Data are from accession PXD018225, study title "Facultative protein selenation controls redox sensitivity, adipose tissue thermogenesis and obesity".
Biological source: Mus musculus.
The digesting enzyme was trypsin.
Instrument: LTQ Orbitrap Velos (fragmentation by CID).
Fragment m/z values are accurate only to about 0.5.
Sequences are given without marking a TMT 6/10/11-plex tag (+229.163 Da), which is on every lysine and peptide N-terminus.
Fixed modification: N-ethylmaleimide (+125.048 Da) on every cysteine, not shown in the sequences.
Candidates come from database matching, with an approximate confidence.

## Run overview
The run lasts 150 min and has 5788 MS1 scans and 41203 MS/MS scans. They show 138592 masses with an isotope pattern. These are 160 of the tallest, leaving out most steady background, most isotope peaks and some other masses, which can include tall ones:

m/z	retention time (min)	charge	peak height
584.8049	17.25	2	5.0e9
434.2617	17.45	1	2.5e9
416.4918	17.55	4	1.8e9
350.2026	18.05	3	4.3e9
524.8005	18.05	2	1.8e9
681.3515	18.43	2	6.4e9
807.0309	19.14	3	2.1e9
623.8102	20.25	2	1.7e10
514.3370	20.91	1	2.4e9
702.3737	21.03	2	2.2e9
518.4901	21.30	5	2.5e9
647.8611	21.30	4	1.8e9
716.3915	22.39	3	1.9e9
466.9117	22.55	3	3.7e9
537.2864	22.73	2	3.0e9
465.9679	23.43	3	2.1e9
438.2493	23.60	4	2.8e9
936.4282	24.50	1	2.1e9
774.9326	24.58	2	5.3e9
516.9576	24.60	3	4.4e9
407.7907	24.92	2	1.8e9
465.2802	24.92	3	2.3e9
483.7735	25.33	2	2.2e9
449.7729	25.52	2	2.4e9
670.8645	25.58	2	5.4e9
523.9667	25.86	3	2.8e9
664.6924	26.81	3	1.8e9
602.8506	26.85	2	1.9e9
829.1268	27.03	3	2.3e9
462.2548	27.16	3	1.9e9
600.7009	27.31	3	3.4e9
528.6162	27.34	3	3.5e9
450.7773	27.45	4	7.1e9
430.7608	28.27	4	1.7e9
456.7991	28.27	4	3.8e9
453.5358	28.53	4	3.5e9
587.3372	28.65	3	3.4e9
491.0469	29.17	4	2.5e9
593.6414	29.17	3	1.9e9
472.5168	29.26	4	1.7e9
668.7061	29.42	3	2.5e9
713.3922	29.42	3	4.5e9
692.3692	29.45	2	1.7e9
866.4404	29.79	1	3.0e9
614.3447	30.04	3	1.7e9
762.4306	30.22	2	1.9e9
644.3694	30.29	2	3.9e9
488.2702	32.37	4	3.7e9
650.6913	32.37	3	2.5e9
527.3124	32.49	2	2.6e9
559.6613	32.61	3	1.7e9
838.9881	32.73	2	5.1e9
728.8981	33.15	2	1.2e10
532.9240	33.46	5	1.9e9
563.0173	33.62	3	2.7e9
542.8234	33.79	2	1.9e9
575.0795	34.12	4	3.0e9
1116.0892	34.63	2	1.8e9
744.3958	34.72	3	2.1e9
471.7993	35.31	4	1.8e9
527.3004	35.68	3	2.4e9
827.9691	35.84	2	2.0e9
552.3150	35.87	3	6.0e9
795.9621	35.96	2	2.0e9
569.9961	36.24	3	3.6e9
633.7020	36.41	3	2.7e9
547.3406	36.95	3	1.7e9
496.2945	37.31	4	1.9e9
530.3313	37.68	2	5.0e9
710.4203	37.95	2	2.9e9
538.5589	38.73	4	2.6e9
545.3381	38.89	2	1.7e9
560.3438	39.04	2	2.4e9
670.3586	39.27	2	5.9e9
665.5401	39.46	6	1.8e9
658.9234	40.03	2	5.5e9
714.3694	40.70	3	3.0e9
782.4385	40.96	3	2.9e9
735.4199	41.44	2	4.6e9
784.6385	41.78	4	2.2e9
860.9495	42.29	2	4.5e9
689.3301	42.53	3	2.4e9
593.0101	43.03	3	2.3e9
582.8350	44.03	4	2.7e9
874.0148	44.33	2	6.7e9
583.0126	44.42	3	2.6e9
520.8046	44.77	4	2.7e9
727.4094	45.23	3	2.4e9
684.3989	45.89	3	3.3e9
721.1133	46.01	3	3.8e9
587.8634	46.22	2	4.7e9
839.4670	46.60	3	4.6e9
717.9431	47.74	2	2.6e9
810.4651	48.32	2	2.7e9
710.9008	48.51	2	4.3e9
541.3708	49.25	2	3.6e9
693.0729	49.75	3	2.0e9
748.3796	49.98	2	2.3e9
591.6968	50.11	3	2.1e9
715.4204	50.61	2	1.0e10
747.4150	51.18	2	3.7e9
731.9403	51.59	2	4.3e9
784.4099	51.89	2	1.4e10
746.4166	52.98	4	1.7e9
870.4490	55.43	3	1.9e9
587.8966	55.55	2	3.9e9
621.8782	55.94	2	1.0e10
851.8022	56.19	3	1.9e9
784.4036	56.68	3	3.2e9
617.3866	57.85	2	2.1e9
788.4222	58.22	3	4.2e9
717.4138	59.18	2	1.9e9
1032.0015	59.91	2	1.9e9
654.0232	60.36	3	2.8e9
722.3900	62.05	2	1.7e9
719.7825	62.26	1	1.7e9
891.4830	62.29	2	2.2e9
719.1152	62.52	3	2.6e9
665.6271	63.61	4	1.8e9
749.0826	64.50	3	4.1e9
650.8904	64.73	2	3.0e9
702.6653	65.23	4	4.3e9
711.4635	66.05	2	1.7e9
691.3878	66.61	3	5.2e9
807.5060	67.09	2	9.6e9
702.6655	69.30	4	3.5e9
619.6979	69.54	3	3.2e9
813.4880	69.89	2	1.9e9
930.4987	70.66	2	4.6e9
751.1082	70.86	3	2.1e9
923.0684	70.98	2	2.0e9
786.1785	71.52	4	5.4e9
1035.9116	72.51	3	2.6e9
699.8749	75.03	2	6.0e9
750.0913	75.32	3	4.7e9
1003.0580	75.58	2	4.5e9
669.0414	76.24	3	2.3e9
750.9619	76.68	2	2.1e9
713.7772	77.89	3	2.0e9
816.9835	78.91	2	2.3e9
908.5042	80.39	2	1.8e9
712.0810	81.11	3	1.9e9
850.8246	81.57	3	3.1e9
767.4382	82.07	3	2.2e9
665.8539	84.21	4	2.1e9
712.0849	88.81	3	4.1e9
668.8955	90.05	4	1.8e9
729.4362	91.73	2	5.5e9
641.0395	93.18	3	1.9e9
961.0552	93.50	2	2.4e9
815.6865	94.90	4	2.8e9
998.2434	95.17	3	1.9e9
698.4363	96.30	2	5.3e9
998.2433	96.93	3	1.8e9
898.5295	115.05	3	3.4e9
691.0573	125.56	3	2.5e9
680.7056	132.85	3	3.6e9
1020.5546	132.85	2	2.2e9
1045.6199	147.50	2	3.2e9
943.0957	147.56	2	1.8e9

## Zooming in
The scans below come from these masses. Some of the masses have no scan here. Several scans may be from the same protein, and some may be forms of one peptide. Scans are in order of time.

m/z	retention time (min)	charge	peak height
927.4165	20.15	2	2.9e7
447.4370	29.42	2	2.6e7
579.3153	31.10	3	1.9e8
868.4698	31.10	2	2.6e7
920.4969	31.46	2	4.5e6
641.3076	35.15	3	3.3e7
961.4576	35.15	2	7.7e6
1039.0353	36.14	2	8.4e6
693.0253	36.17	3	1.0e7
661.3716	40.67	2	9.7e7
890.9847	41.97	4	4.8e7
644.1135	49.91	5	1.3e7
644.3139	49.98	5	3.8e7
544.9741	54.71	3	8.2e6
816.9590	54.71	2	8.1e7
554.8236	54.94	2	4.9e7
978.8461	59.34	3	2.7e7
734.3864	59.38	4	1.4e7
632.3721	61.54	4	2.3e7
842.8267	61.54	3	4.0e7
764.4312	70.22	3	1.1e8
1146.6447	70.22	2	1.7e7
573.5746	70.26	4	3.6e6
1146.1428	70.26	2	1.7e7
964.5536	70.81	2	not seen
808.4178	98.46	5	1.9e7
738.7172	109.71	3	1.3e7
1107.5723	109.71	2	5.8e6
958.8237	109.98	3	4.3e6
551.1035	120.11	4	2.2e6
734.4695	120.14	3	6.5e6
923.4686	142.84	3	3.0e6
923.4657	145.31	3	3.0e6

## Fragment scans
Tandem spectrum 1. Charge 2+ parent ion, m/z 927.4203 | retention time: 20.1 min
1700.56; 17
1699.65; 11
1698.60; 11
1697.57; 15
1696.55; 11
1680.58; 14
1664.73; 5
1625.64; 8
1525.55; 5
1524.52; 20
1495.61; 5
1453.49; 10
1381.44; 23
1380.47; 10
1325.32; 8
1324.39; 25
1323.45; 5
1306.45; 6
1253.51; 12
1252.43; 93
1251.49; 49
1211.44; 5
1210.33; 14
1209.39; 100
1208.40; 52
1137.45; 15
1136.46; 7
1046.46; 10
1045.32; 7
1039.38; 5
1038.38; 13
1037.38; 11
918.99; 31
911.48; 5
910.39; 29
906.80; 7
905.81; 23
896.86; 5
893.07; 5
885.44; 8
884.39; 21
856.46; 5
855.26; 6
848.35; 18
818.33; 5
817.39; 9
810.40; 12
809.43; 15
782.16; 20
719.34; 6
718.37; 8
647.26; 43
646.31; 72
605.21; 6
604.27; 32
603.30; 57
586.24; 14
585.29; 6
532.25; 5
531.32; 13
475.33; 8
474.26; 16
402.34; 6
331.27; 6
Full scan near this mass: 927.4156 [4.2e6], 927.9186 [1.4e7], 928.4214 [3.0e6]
Putative peptide: TAEDYCVDENGQR
Certainty: 99%
Fragment annotation:
  646.31 b4
  603.30 y5
  1208.40 y9
  1251.49 b8
  474.26 y4
  809.43 b5
  586.24 y5-NH3
  531.32 b3
  1037.38 b6
  1380.47 b9
  817.39 y7
  718.37 y6
  1045.32 y8
  1136.46 b7
  585.29 y5-H2O
  402.34 b2
  331.27 b1
  1306.45 y10-NH3
  532.25 b3+i
  1323.45 y10
  818.33 y7+i

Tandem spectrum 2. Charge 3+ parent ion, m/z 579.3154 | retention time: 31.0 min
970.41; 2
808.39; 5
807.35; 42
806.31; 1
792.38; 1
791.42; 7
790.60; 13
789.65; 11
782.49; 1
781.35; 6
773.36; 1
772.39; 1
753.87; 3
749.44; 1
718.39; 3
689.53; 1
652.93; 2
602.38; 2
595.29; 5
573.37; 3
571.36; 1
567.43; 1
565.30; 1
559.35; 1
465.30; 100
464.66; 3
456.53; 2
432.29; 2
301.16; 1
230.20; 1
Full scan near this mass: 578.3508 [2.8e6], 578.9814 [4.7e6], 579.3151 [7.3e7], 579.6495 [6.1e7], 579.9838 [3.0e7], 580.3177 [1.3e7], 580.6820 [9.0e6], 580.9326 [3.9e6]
Putative peptide: AMYPDYFSKR
Certainty: 99%
Fragment annotation:
  465.30 y5^2
  807.35 b5
  781.35 b9^2
  595.29 b3
  808.39 b5+i
  573.37 precursor-H2O^3
  718.39 y9^2
  602.38 y3-NH3
  432.29 b2
  970.41 b6
  301.16 b1

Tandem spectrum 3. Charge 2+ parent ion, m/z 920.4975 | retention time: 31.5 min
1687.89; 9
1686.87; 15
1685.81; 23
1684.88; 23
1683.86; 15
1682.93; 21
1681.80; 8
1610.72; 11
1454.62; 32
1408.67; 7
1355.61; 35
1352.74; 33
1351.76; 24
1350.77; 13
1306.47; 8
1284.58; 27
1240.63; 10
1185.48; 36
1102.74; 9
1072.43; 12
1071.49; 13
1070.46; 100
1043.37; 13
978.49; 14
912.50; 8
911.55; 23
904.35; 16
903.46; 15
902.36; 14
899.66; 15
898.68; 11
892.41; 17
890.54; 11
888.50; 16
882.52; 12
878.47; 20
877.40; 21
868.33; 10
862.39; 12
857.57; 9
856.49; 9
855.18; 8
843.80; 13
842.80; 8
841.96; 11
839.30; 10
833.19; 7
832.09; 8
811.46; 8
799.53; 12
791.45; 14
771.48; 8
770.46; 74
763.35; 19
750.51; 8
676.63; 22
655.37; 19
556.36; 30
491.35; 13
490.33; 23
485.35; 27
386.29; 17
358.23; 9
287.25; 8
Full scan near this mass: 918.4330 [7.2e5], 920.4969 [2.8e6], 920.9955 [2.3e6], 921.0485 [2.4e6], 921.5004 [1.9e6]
Putative peptide: GVVAVDSTAN(-nh3)GGPALGSR
Certainty: 70%
Other contenders: something unlisted (30%)
Fragment annotation:
  1070.46 y12
  770.46 b6
  1185.48 y13
  1355.61 y15
  1454.62 y16
  556.36 b4
  485.35 b3
  1284.58 y14
  911.55 precursor-H2O^2
  655.37 b5
  386.29 b2
  1071.49 y12+i
  882.52 y10
  1240.63 b12
  857.57 b7
  358.23 a2
  771.48 b6+i
  811.46 y9
  287.25 b1
  1408.67 b14

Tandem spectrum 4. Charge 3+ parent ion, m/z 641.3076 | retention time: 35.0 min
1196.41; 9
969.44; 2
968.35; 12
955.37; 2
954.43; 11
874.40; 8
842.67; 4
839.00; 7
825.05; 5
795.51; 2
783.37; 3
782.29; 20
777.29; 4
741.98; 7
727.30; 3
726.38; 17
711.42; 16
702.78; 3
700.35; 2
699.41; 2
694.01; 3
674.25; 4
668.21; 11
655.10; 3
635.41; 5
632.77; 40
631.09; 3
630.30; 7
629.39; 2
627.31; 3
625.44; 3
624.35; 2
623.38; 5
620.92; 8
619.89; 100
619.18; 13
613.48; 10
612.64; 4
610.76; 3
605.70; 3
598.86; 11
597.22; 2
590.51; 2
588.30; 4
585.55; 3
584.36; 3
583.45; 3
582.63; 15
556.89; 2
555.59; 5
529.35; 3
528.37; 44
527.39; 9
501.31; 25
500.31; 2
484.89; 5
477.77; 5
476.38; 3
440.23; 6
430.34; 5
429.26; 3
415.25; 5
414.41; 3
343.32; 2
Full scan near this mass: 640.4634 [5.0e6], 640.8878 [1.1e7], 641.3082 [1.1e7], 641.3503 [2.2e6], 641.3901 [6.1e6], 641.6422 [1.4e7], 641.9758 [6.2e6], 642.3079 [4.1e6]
Putative peptide: SIAPQCWNCGHAR
Certainty: 99%
Fragment annotation:
  501.31 b3
  782.29 y6
  726.38 b5
  711.42 y10^2
  619.18 b8-H2O^2 or b8-NH3^2
  968.35 y7
  954.43 b6
  668.21 y5
  598.86 y8^2
  1196.41 y8
  874.40 b12^2
  839.00 b11^2
  440.23 y4
  477.77 b6^2
  430.34 b2
  783.37 y6+i
  727.30 b5+i
  969.44 y7+i
  955.37 b6+i

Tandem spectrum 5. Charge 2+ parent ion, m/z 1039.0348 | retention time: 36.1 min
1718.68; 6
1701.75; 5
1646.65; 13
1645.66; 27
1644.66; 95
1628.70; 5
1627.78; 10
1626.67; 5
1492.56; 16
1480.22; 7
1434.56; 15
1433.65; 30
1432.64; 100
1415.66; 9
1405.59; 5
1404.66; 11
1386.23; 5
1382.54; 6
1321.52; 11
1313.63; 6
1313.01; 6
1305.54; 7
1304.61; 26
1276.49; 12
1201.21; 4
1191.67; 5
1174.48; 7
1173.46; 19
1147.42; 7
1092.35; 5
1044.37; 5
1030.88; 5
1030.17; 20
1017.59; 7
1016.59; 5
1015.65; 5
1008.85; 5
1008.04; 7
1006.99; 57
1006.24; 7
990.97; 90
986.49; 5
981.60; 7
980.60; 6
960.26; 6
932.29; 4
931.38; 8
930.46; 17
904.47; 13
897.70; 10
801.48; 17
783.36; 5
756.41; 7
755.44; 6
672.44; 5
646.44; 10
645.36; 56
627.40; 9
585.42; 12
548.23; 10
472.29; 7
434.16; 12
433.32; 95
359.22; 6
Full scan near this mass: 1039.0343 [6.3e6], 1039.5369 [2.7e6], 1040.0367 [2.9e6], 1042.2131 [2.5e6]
Putative peptide: EILSEENEMQPN(deam)GK
Certainty: 99%
Fragment annotation:
  1432.64 b10
  433.32 y2
  1644.66 b12
  645.36 y4
  1433.65 b10+i
  1645.66 b12+i
  1304.61 b9
  1030.17 precursor-H2O^2
  1173.46 b8
  930.46 b6
  801.48 b5
  1492.56 y11
  904.47 y6
  585.42 b3
  434.16 y2+i
  1276.49 y9
  1404.66 a10
  548.23 y3
  646.44 y4+i
  1627.78 b12-NH3
  627.40 y4-H2O
  1415.66 b10-NH3
  931.38 b6+i
  1305.54 b9+i
  472.29 b2
  756.41 y5-NH3
  1147.42 y8
  1174.48 b8+i
  755.44 y5-H2O
  1718.68 y13
  783.36 b5-H2O
  672.44 b4
  1015.65 y7-H2O
  1626.67 b12-H2O
  1044.37 b7
  1628.70 b12-NH3+i

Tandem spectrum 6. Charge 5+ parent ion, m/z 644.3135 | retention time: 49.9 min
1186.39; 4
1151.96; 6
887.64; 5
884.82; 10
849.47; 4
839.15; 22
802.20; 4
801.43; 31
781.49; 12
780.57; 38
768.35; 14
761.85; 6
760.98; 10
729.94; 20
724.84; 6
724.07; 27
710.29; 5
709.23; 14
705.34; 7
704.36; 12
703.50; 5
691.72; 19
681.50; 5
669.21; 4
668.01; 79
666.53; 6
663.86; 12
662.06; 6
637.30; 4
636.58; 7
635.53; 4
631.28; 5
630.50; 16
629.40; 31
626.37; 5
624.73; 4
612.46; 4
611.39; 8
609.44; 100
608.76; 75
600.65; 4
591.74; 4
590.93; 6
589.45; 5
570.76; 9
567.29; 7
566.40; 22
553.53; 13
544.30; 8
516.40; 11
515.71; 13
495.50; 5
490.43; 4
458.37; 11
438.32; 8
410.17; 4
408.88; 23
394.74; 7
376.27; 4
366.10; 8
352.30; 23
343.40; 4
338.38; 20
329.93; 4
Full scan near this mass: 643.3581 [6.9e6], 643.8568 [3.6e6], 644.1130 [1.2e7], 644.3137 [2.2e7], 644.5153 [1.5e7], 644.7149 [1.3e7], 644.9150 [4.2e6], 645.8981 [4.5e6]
Putative peptide: AHQHLVDFDCHLDDIRQDWTNQR at M+1
Certainty: 95%
Fragment annotation:
  668.01 b14^3
  608.76 y9^2
  780.57 y12^2
  801.43 y18^3 or y6-H2O
  629.40 b13^3
  724.07 y11^2
  352.30 b4^2
  408.88 b5^2
  566.40 b3
  729.94 y16^3
  768.35 y17^3
  515.71 b7^2
  553.53 b11^3
  704.36 y5
  458.37 b6^2
  760.98 b10^2
  438.32 b2
  567.29 b3+i
  705.34 y5+i
  703.50 b4
  589.45 b8^2

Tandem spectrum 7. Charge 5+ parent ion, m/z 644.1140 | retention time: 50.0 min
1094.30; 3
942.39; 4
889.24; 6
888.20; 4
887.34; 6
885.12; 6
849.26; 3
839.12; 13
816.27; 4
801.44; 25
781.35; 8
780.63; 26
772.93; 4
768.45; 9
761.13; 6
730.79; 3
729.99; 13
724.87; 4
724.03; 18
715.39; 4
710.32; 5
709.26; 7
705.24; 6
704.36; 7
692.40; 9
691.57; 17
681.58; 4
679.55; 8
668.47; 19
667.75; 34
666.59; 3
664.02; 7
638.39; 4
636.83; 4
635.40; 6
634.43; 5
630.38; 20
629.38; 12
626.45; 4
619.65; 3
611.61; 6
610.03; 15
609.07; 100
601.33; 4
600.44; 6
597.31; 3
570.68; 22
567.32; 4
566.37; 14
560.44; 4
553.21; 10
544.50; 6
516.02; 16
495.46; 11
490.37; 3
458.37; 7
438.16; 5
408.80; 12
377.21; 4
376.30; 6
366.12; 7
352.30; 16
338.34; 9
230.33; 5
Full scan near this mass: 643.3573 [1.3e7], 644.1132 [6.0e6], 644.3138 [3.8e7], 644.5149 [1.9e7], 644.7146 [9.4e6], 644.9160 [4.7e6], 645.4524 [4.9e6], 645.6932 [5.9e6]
Putative peptide: AHQHLVDFDCHLDDIRQDWTNQR
Certainty: 99%
Fragment annotation:
  609.07 y9^2
  667.75 b14^3
  780.63 y12^2
  801.44 y6-H2O or y18^3
  724.03 y11^2
  352.30 b4^2
  516.02 b7^2
  566.37 b3
  729.99 y16^3
  629.38 b13^3
  408.80 b5^2
  704.36 y5
  438.16 b2
  567.32 b3+i

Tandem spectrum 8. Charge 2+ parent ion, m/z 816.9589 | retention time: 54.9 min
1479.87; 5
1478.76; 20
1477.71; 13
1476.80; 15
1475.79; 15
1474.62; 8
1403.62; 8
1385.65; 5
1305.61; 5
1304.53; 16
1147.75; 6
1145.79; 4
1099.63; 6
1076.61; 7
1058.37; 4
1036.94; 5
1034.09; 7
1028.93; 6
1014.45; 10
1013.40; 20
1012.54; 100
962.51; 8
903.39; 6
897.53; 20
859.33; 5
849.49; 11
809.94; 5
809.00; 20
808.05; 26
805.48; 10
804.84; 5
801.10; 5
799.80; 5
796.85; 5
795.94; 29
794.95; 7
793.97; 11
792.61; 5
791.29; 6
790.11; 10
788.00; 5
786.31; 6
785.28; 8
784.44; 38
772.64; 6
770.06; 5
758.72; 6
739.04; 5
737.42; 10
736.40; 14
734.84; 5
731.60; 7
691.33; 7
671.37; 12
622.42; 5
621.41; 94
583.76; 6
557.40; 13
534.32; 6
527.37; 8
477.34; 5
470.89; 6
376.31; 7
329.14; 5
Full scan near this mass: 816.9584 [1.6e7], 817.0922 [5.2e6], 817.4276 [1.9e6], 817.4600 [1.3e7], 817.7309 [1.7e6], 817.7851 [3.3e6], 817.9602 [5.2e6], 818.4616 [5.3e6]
Putative peptide: VCNLIDSGTK
Certainty: 99%
Fragment annotation:
  1012.54 b6
  621.41 y4
  784.44 b4
  808.05 precursor-H2O^2
  897.53 b5
  1013.40 b6+i
  1304.53 y9
  736.40 y5
  557.40 b2
  671.37 b3
  849.49 y6
  962.51 y7
  785.28 b4+i
  376.31 y1
  1076.61 y8
  534.32 y3
  1099.63 b7
  622.42 y4+i
  329.14 b1
  1305.61 y9+i
  477.34 y2

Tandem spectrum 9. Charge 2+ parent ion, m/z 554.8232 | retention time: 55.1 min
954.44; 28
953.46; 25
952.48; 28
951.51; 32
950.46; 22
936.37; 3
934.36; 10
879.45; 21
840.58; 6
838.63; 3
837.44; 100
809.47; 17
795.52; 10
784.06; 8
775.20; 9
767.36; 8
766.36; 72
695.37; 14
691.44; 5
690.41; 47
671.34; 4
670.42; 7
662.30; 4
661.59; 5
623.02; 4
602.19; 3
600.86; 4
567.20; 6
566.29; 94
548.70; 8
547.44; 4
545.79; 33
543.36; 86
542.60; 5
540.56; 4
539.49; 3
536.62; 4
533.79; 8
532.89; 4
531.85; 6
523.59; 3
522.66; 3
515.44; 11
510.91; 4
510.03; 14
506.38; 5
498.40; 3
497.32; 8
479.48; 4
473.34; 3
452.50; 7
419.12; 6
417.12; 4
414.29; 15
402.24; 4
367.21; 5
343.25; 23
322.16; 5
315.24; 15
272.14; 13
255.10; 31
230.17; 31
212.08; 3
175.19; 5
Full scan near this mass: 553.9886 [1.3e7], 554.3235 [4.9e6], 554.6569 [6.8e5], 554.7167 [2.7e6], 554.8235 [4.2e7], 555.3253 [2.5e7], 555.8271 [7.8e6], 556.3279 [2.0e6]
Putative peptide: IAEFFPR
Certainty: 99%
Fragment annotation:
  837.44 b5
  566.29 y4
  543.36 b3
  766.36 y6
  690.41 b4
  545.79 precursor-H2O^2
  255.10 y2-NH3
  343.25 b1
  809.47 a5
  414.29 b2
  315.24 a1
  695.37 y5
  272.14 y2
  515.44 a3
  767.36 y6+i
  419.12 y3
  567.20 y4+i
  175.19 y1
  691.44 b4+i
  402.24 y3-NH3
  838.63 b5+i

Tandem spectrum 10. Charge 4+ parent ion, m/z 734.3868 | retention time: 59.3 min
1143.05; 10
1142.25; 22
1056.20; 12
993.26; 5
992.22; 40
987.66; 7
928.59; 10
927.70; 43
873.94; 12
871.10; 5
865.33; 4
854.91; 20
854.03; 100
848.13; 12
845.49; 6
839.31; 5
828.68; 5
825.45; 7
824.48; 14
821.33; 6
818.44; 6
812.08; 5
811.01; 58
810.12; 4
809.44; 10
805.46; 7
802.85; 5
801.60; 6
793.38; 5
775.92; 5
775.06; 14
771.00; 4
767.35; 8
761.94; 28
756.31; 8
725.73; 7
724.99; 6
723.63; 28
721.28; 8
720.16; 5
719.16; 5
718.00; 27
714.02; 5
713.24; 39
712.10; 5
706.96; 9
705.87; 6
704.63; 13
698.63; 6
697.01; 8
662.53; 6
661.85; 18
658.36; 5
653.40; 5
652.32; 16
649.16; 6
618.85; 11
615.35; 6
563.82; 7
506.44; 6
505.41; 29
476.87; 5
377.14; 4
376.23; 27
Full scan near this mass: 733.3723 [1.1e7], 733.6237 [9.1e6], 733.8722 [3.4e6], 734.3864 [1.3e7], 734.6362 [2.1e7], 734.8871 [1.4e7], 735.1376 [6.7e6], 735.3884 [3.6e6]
Putative peptide: QKEFTDNINSAFEQGDFEK
Certainty: 99%
Fragment annotation:
  854.03 b11^2
  927.70 b12^2
  992.22 b13^2
  505.41 y2
  376.23 y1
  718.00 b8^2
  1142.25 b16^2
  652.32 y3
  775.06 b9^2
  824.48 y5
  1056.20 b14^2
  809.44 b10-H2O^2
  767.35 y4
  825.45 y5+i
  818.44 b10^2
  506.44 y2+i
  653.40 y3+i
  377.14 y1+i

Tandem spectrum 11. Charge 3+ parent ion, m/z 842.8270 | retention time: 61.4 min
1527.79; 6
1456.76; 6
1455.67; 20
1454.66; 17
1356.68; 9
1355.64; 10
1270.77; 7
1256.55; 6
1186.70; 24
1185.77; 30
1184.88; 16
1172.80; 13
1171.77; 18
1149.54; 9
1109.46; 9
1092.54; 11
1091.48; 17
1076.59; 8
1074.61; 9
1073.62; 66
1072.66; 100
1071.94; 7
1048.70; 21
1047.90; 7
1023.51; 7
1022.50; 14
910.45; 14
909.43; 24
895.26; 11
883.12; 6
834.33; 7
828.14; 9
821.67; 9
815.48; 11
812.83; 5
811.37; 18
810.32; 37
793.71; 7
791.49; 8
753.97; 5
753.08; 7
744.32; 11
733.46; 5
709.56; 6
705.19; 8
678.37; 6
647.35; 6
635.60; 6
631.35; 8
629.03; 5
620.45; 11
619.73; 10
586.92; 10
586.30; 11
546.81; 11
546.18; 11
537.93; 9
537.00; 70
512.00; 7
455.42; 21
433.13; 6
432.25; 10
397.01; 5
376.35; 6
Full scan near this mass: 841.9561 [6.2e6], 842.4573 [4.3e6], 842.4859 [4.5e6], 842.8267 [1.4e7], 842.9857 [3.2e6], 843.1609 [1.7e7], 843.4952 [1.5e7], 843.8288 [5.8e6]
Putative peptide: SDQSYVISFVVPNQKK
Certainty: 99%
Fragment annotation:
  1072.66 y5
  537.00 y5^2
  1073.62 y5+i
  810.32 b5
  909.43 b6
  455.42 b6^2
  1171.77 y6
  811.37 b5+i
  1091.48 b8-H2O
  1454.66 b11
  910.45 b6+i
  1022.50 b7
  1172.80 y6+i
  1092.54 b8-H2O+i
  586.30 y6^2
  546.18 b8-H2O^2
  1355.64 b10
  619.73 b9-H2O^2
  432.25 b2
  1356.68 b10+i
  1109.46 b8
  1076.59 b15^2
  1023.51 b7+i
  753.08 y9^2
  1270.77 y7
  709.56 y8^2
  1256.55 b9
  647.35 b4
  678.37 b10^2
  376.35 y1
  629.03 b9^2
  733.46 y2

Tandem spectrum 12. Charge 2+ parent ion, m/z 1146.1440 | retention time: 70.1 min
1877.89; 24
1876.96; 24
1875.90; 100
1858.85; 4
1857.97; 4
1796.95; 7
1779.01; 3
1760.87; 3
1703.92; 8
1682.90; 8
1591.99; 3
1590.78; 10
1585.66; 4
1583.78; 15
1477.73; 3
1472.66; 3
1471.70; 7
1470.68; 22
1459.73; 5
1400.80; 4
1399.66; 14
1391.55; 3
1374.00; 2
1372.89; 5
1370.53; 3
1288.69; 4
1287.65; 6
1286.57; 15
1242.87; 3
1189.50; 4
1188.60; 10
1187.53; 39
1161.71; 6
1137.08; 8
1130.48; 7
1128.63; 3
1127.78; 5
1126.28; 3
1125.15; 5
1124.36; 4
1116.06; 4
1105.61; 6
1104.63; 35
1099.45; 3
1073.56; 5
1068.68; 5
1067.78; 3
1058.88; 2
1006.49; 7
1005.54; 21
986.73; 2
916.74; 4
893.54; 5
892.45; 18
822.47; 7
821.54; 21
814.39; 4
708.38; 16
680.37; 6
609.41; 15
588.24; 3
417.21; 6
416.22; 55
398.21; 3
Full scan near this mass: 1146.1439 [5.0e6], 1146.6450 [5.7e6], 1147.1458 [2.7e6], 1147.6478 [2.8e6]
Putative peptide: AGHNVIALVGGSTALLGDPSGR
Certainty: 99%
Fragment annotation:
  1875.90 b18
  416.22 y4
  1187.53 y13
  1104.63 b9
  1876.96 b18+i
  1470.68 y16
  821.54 b6
  1005.54 b8
  892.45 b7
  708.38 b5
  1286.57 y14
  1583.78 y17
  609.41 b4
  1399.66 y15
  1188.60 y13+i
  1590.78 b15
  1682.90 y18
  1703.92 b16
  1137.08 precursor-H2O^2
  1130.48 y12
  1006.49 b8+i
  1471.70 y16+i
  822.47 b6+i
  1796.95 y19
  1105.61 b9+i
  417.21 y4+i
  680.37 a5
  1161.71 b10
  893.54 b7+i
  1073.56 y11
  1459.73 b14-H2O
  1858.85 b18-H2O+i
  1400.80 y15+i
  814.39 y8
  1857.97 b18-H2O
  588.24 y6
  1477.73 b14
  1760.87 b17
  1779.01 y19-H2O
  398.21 y4-H2O

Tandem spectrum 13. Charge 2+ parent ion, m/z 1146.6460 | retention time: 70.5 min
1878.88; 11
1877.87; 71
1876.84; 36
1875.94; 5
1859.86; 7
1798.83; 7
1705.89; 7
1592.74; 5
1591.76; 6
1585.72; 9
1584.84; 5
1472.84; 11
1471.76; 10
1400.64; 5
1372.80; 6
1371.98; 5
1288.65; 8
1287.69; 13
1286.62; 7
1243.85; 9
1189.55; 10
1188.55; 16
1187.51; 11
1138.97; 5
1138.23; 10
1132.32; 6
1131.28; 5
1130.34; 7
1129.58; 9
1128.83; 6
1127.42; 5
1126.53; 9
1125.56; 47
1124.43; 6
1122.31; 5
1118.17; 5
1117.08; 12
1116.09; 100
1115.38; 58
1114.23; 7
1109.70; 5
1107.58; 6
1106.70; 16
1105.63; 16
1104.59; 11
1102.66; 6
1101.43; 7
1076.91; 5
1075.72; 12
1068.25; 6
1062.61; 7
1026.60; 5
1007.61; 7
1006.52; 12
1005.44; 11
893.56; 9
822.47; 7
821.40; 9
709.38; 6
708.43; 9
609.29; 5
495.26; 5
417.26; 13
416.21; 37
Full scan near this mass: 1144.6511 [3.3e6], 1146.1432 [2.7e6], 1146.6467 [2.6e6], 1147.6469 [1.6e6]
Putative peptide: AGHNVIALVGGSTALLGDPSGR at M+1
Certainty: 80%
Other contenders: something unlisted (20%)
Fragment annotation:
  416.21 y4
  417.26 y4+i
  1287.69 b12-H2O
  1187.51 y13
  1005.44 b8
  1104.59 b9
  821.40 b6
  708.43 b5
  1286.62 y14
  609.29 b4
  1875.94 b18
  495.26 b3

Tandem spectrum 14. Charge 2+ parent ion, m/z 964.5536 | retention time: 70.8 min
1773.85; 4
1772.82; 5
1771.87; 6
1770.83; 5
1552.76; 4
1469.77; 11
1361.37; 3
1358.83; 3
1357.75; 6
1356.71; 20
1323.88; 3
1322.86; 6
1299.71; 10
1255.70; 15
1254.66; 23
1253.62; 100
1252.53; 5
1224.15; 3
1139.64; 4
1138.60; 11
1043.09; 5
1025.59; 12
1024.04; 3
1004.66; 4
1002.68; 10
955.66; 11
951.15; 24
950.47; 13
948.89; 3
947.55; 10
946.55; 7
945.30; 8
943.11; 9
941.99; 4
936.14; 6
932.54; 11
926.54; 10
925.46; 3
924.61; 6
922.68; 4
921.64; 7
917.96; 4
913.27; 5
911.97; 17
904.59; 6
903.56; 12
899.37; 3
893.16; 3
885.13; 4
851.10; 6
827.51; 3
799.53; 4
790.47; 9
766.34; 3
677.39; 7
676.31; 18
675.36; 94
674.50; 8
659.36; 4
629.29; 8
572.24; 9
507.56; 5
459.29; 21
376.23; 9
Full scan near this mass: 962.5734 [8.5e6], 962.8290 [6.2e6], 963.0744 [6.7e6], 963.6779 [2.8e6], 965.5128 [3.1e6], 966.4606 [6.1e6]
Putative peptide: NDIGPTVVLDPAMK
Certainty: 99%
Fragment annotation:
  1253.62 b10
  675.36 y4
  1254.66 b10+i
  459.29 b2
  1356.71 y11
  676.31 y4+i
  903.56 y6
  1025.59 b8
  1469.77 y12
  1138.60 b9
  955.66 precursor-H2O^2
  1299.71 y10
  926.54 b7
  1002.68 y7
  790.47 y5
  572.24 b3
  376.23 y1
  629.29 b4
  904.59 y6+i
  1357.75 y11+i
  1139.64 b9+i
  1552.76 b13
  799.53 a6
  827.51 b6

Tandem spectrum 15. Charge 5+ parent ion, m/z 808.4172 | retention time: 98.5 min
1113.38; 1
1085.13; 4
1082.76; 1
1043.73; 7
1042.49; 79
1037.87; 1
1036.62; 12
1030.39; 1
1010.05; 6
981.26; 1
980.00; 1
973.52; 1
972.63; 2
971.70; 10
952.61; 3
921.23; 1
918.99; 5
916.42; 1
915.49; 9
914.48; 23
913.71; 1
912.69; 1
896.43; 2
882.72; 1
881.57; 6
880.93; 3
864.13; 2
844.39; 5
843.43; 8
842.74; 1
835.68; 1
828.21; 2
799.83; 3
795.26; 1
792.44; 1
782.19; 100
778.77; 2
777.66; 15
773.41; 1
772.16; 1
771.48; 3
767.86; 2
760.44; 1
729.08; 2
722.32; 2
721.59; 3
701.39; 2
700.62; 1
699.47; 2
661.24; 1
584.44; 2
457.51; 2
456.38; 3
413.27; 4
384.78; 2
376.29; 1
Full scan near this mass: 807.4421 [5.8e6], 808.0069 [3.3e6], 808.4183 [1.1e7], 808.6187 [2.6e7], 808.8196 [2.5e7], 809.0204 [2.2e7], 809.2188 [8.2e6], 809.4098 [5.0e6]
Putative peptide: LLQDSGAPDGTLNIIHGQHDAVN(deam)FICDHPDIK
Certainty: 80%
Other contenders: LLQDSGAPDGTLNIIHGQ(deam)HDAVNFICDHPDIK (5%); something unlisted (15%)
The fragments leave the site open.
Fragment annotation (best match):
  1042.49 y25^3
  914.48 b7
  1036.62 y25-H2O^3 or y25-NH3^3
  971.70 y23^3
  915.49 b7+i
  843.43 b6
  1010.05 y24^3
  918.99 y21^3
  844.39 b6+i
  1085.13 y27^3
  456.38 b2
  952.61 y22^3
  721.59 y9^2
  699.47 b4
  700.62 b4+i

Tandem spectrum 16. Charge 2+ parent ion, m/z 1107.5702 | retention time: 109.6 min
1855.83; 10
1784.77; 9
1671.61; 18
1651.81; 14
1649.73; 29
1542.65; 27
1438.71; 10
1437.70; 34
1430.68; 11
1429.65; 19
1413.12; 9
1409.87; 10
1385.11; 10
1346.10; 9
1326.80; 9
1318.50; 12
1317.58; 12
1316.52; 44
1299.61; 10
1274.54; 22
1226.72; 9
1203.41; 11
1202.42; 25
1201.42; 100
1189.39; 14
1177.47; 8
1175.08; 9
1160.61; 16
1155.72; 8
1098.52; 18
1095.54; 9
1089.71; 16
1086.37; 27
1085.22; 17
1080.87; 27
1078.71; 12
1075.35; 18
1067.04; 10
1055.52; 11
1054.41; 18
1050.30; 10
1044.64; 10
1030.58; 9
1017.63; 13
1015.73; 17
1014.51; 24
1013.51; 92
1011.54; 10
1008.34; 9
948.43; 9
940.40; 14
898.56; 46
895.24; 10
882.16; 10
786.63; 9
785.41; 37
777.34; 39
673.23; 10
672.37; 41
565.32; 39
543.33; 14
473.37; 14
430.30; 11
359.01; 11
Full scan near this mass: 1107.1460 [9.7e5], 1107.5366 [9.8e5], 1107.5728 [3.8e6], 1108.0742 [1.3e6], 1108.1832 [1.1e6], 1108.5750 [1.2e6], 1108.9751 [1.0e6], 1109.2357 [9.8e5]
Putative peptide: EALELLDFNYPDQYVR
Certainty: 99%
Fragment annotation:
  1201.42 y9
  1013.51 b7
  898.56 b6
  1316.52 y10
  672.37 b4
  565.32 y4
  777.34 y6
  785.41 b5
  1437.70 b10
  1649.73 b12
  1542.65 y12
  1202.42 y9+i
  1014.51 b7+i
  1274.54 b9
  1429.65 y11
  1054.41 y8
  1098.52 precursor-H2O^2
  1671.61 y13
  1160.61 b8
  543.33 b3
  940.40 y7
  1317.58 y10+i
  430.30 b2
  1430.68 y11+i
  359.01 b1
  1055.52 y8+i
  1438.71 b10+i
  1855.83 y15
  673.23 b4+i
  1784.77 y14

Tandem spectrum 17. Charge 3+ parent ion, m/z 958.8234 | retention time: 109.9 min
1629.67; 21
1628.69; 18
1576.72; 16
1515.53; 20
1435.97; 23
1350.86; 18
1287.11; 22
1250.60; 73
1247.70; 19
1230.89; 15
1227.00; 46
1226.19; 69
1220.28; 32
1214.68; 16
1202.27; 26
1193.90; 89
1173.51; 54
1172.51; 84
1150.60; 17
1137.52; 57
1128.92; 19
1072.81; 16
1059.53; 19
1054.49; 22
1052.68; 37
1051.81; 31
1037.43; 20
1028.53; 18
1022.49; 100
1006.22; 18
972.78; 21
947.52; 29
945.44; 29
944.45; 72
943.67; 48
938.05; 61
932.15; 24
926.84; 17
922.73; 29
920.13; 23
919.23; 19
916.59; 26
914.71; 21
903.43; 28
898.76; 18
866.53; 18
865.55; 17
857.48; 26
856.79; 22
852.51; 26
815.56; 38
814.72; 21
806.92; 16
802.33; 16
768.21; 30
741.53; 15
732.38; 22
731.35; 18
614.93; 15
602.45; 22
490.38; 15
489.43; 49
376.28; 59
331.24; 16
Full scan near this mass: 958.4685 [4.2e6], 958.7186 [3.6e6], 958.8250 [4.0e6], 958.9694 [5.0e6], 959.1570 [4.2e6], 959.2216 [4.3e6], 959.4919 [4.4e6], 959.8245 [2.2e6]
Putative peptide: GVEGSWVDICNNPAM(ox)EAEILK
Certainty: 90%
Fragment annotation:
  1193.90 b19^2
  1172.51 b9
  944.45 b7
  376.28 y1
  1173.51 b9+i
  489.43 y2
  945.44 b7+i
  602.45 y3
  972.78 b15^2
  814.72 b12^2
  1629.67 b12+i
  1037.43 b16^2
  1059.53 b8
  898.76 b14^2
  1628.69 b12
  731.35 y4
  802.33 y5
  1072.81 b17^2
  490.38 y2+i

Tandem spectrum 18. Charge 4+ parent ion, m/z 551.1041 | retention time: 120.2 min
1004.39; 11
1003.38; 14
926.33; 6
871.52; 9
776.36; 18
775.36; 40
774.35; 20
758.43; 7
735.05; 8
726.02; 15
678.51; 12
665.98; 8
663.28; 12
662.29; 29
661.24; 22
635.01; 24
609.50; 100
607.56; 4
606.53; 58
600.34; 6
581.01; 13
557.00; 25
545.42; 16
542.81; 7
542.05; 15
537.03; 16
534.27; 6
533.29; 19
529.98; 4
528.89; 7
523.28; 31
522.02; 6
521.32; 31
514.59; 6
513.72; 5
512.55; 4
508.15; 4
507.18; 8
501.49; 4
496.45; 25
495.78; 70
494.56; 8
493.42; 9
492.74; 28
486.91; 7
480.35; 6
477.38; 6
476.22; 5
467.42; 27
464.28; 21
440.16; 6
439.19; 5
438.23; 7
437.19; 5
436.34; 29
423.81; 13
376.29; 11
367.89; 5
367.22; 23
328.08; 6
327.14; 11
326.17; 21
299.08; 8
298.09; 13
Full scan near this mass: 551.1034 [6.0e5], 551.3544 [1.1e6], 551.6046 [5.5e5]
Putative peptide: SALEQLLGAVGSLKK
Certainty: 99%
Fragment annotation:
  609.50 y8^2
  495.78 y5^2
  606.53 b10^2
  521.32 b8^2
  492.74 b7^2
  467.42 y4^2
  557.00 b9^2
  635.01 b11^2
  367.22 y2^2
  545.42 y6^2
  726.02 b13-H2O^2
  581.01 y7^2
  678.51 b12^2
  376.29 y1
  871.52 b6
  665.98 y9^2
  735.05 b13^2
  758.43 b5
  501.49 b3

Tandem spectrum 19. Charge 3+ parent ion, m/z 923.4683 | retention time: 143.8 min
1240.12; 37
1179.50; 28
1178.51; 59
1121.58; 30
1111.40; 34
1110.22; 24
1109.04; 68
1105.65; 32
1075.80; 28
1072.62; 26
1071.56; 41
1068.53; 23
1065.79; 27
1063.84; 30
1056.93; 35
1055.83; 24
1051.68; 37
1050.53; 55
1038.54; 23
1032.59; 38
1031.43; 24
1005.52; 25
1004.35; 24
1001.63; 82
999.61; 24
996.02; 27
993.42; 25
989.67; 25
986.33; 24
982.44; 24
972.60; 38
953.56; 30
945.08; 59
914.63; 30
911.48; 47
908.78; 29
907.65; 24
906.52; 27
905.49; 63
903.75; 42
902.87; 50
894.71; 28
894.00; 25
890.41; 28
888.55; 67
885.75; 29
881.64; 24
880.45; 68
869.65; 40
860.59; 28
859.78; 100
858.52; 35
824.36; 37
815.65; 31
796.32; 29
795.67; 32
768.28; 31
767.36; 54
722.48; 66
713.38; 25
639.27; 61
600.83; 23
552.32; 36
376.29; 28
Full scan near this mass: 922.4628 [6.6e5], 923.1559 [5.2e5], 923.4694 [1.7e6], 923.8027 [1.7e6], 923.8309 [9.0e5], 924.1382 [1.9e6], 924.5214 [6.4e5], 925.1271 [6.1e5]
Putative peptide: SCTVLNVEGDAFGAGLLQSYVDR
Certainty: 99%
Fragment annotation:
  859.78 b14^2
  1001.63 b17^2
  1109.04 b19^2
  880.45 y7
  888.55 b15^2
  722.48 b11^2
  639.27 y5
  1178.51 y11
  945.08 b16^2
  1050.53 y9
  767.36 y6
  1071.56 b7
  972.60 b6
  824.36 b13^2
  1051.68 y9+i
  1240.12 b21^2
  552.32 y4
  858.52 b5
  768.28 y6+i
  1121.58 y10
  1179.50 y11+i
  1065.79 b18^2
  1072.62 b7+i
  713.38 b11-H2O^2
  993.42 y8
  881.64 y7+i
  600.83 b8^2

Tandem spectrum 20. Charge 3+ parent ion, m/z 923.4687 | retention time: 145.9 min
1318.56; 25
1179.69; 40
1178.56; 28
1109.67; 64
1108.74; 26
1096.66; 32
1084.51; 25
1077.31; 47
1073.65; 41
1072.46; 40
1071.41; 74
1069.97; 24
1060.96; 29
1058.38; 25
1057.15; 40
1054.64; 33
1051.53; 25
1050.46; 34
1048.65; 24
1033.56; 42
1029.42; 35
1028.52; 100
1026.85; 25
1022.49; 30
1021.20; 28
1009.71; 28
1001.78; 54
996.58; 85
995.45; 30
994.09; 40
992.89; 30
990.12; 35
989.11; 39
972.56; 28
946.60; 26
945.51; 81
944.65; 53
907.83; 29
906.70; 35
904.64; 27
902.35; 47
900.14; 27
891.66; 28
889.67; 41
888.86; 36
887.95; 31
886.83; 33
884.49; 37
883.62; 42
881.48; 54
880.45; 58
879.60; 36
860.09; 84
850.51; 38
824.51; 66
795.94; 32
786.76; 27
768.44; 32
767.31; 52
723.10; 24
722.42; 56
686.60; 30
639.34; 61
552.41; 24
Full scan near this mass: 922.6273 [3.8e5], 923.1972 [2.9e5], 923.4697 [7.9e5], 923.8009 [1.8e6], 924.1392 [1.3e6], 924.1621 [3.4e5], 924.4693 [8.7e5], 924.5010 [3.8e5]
Same precursor as scan 19, but 2 min later. Recurring here: that scan's b15^2, b17^2, y4, y5, y6, y7, y9 and y11.
Putative peptide: SCTVLNVEGDAFGAGLLQSYVDR
Certainty: 90%
Fragment annotation:
  860.09 b14^2
  1071.41 b7
  824.51 b13^2
  639.34 y5
  880.45 y7
  722.42 b11^2
  1001.78 b17^2
  767.31 y6
  1072.46 b7+i
  888.86 b15^2
  1050.46 y9
  795.94 b12^2
  768.44 y6+i
  972.56 b6
  1178.56 y11
  786.76 b12-H2O^2
  1051.53 y9+i
  552.41 y4

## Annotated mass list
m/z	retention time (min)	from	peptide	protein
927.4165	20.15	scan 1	TAEDYCVDENGQR	Acsl4
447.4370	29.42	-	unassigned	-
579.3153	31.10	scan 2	AMYPDYFSKR	Ndufb9
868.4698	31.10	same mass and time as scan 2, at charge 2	AMYPDYFSKR	Ndufb9
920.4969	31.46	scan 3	GVVAVDSTAN(-nh3)GGPALGSR (uncertain)	Slc1a5, if the peptide is right
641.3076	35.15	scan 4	SIAPQCWNCGHAR	Hscb
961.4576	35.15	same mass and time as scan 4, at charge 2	SIAPQCWNCGHAR	Hscb
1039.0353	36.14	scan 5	EILSEENEMQPN(deam)GK	Acsl4
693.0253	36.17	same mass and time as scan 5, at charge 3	EILSEENEMQPN(deam)GK	Acsl4
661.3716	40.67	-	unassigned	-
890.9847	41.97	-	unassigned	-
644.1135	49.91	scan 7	AHQHLVDFDCHLDDIRQDWTNQR	Emc9
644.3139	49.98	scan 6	AHQHLVDFDCHLDDIRQDWTNQR at M+1	Emc9
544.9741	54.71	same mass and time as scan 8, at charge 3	VCNLIDSGTK	Aldh6a1
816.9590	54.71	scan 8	VCNLIDSGTK	Aldh6a1
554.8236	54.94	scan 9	IAEFFPR	Emc9
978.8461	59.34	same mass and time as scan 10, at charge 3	QKEFTDNINSAFEQGDFEK	Hscb
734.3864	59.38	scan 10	QKEFTDNINSAFEQGDFEK	Hscb
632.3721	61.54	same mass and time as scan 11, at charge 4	SDQSYVISFVVPNQKK	Acsl4
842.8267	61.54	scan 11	SDQSYVISFVVPNQKK	Acsl4
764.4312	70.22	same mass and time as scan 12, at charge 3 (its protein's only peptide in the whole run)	AGHNVIALVGGSTALLGDPSGR	Yars2 (rests on one peptide)
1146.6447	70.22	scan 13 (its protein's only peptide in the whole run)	AGHNVIALVGGSTALLGDPSGR at M+1 (uncertain)	Yars2, if the peptide is right (rests on one peptide)
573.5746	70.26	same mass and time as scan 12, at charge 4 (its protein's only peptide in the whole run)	AGHNVIALVGGSTALLGDPSGR	Yars2 (rests on one peptide)
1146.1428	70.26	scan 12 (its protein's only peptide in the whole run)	AGHNVIALVGGSTALLGDPSGR	Yars2 (rests on one peptide)
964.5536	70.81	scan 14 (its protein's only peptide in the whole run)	NDIGPTVVLDPAMK	Lrrk2 (rests on one peptide)
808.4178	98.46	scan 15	LLQDSGAPDGTLNIIHGQHDAVN(deam)FICDHPDIK (site uncertain)	Aldh6a1
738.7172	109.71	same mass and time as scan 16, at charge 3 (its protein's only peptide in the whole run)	EALELLDFNYPDQYVR	Pik3cb (rests on one peptide)
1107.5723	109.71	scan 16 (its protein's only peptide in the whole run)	EALELLDFNYPDQYVR	Pik3cb (rests on one peptide)
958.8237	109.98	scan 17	GVEGSWVDICNNPAM(ox)EAEILK	Acsl4
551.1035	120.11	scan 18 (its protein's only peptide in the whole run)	SALEQLLGAVGSLKK	Tmem176b (rests on one peptide)
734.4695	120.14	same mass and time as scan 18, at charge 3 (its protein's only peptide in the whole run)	SALEQLLGAVGSLKK	Tmem176b (rests on one peptide)
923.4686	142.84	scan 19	SCTVLNVEGDAFGAGLLQSYVDR	Slc1a5
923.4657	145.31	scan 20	SCTVLNVEGDAFGAGLLQSYVDR	Slc1a5

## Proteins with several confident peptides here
- Scans 1, 5, 11 and 17: 4 peptides of Long-chain-fatty-acid--CoA ligase 4 (Acsl4, Q9QUJ7). These scans cover residues 100-113, 537-549, 607-622 and 631-651 of its 711 residues.
- Scans 4 and 10: 2 peptides of Iron-sulfur cluster co-chaperone protein HscB (Hscb, Q8K3A0). These scans cover residues 35-47 and 191-209 of its 234 residues.
- Scans 6, 7 and 9: 2 peptides of ER membrane protein complex subunit 9 (Emc9, Q9DB76). These scans cover residues 104-110 and 168-190 of its 206 residues.
- Scans 8 and 15: 2 peptides of Methylmalonate-semialdehyde/malonate-semialdehyde dehydrogenase [acylating], mitochondrial (Aldh6a1, Q9EQ20). These scans cover residues 224-255 and 367-376 of its 535 residues.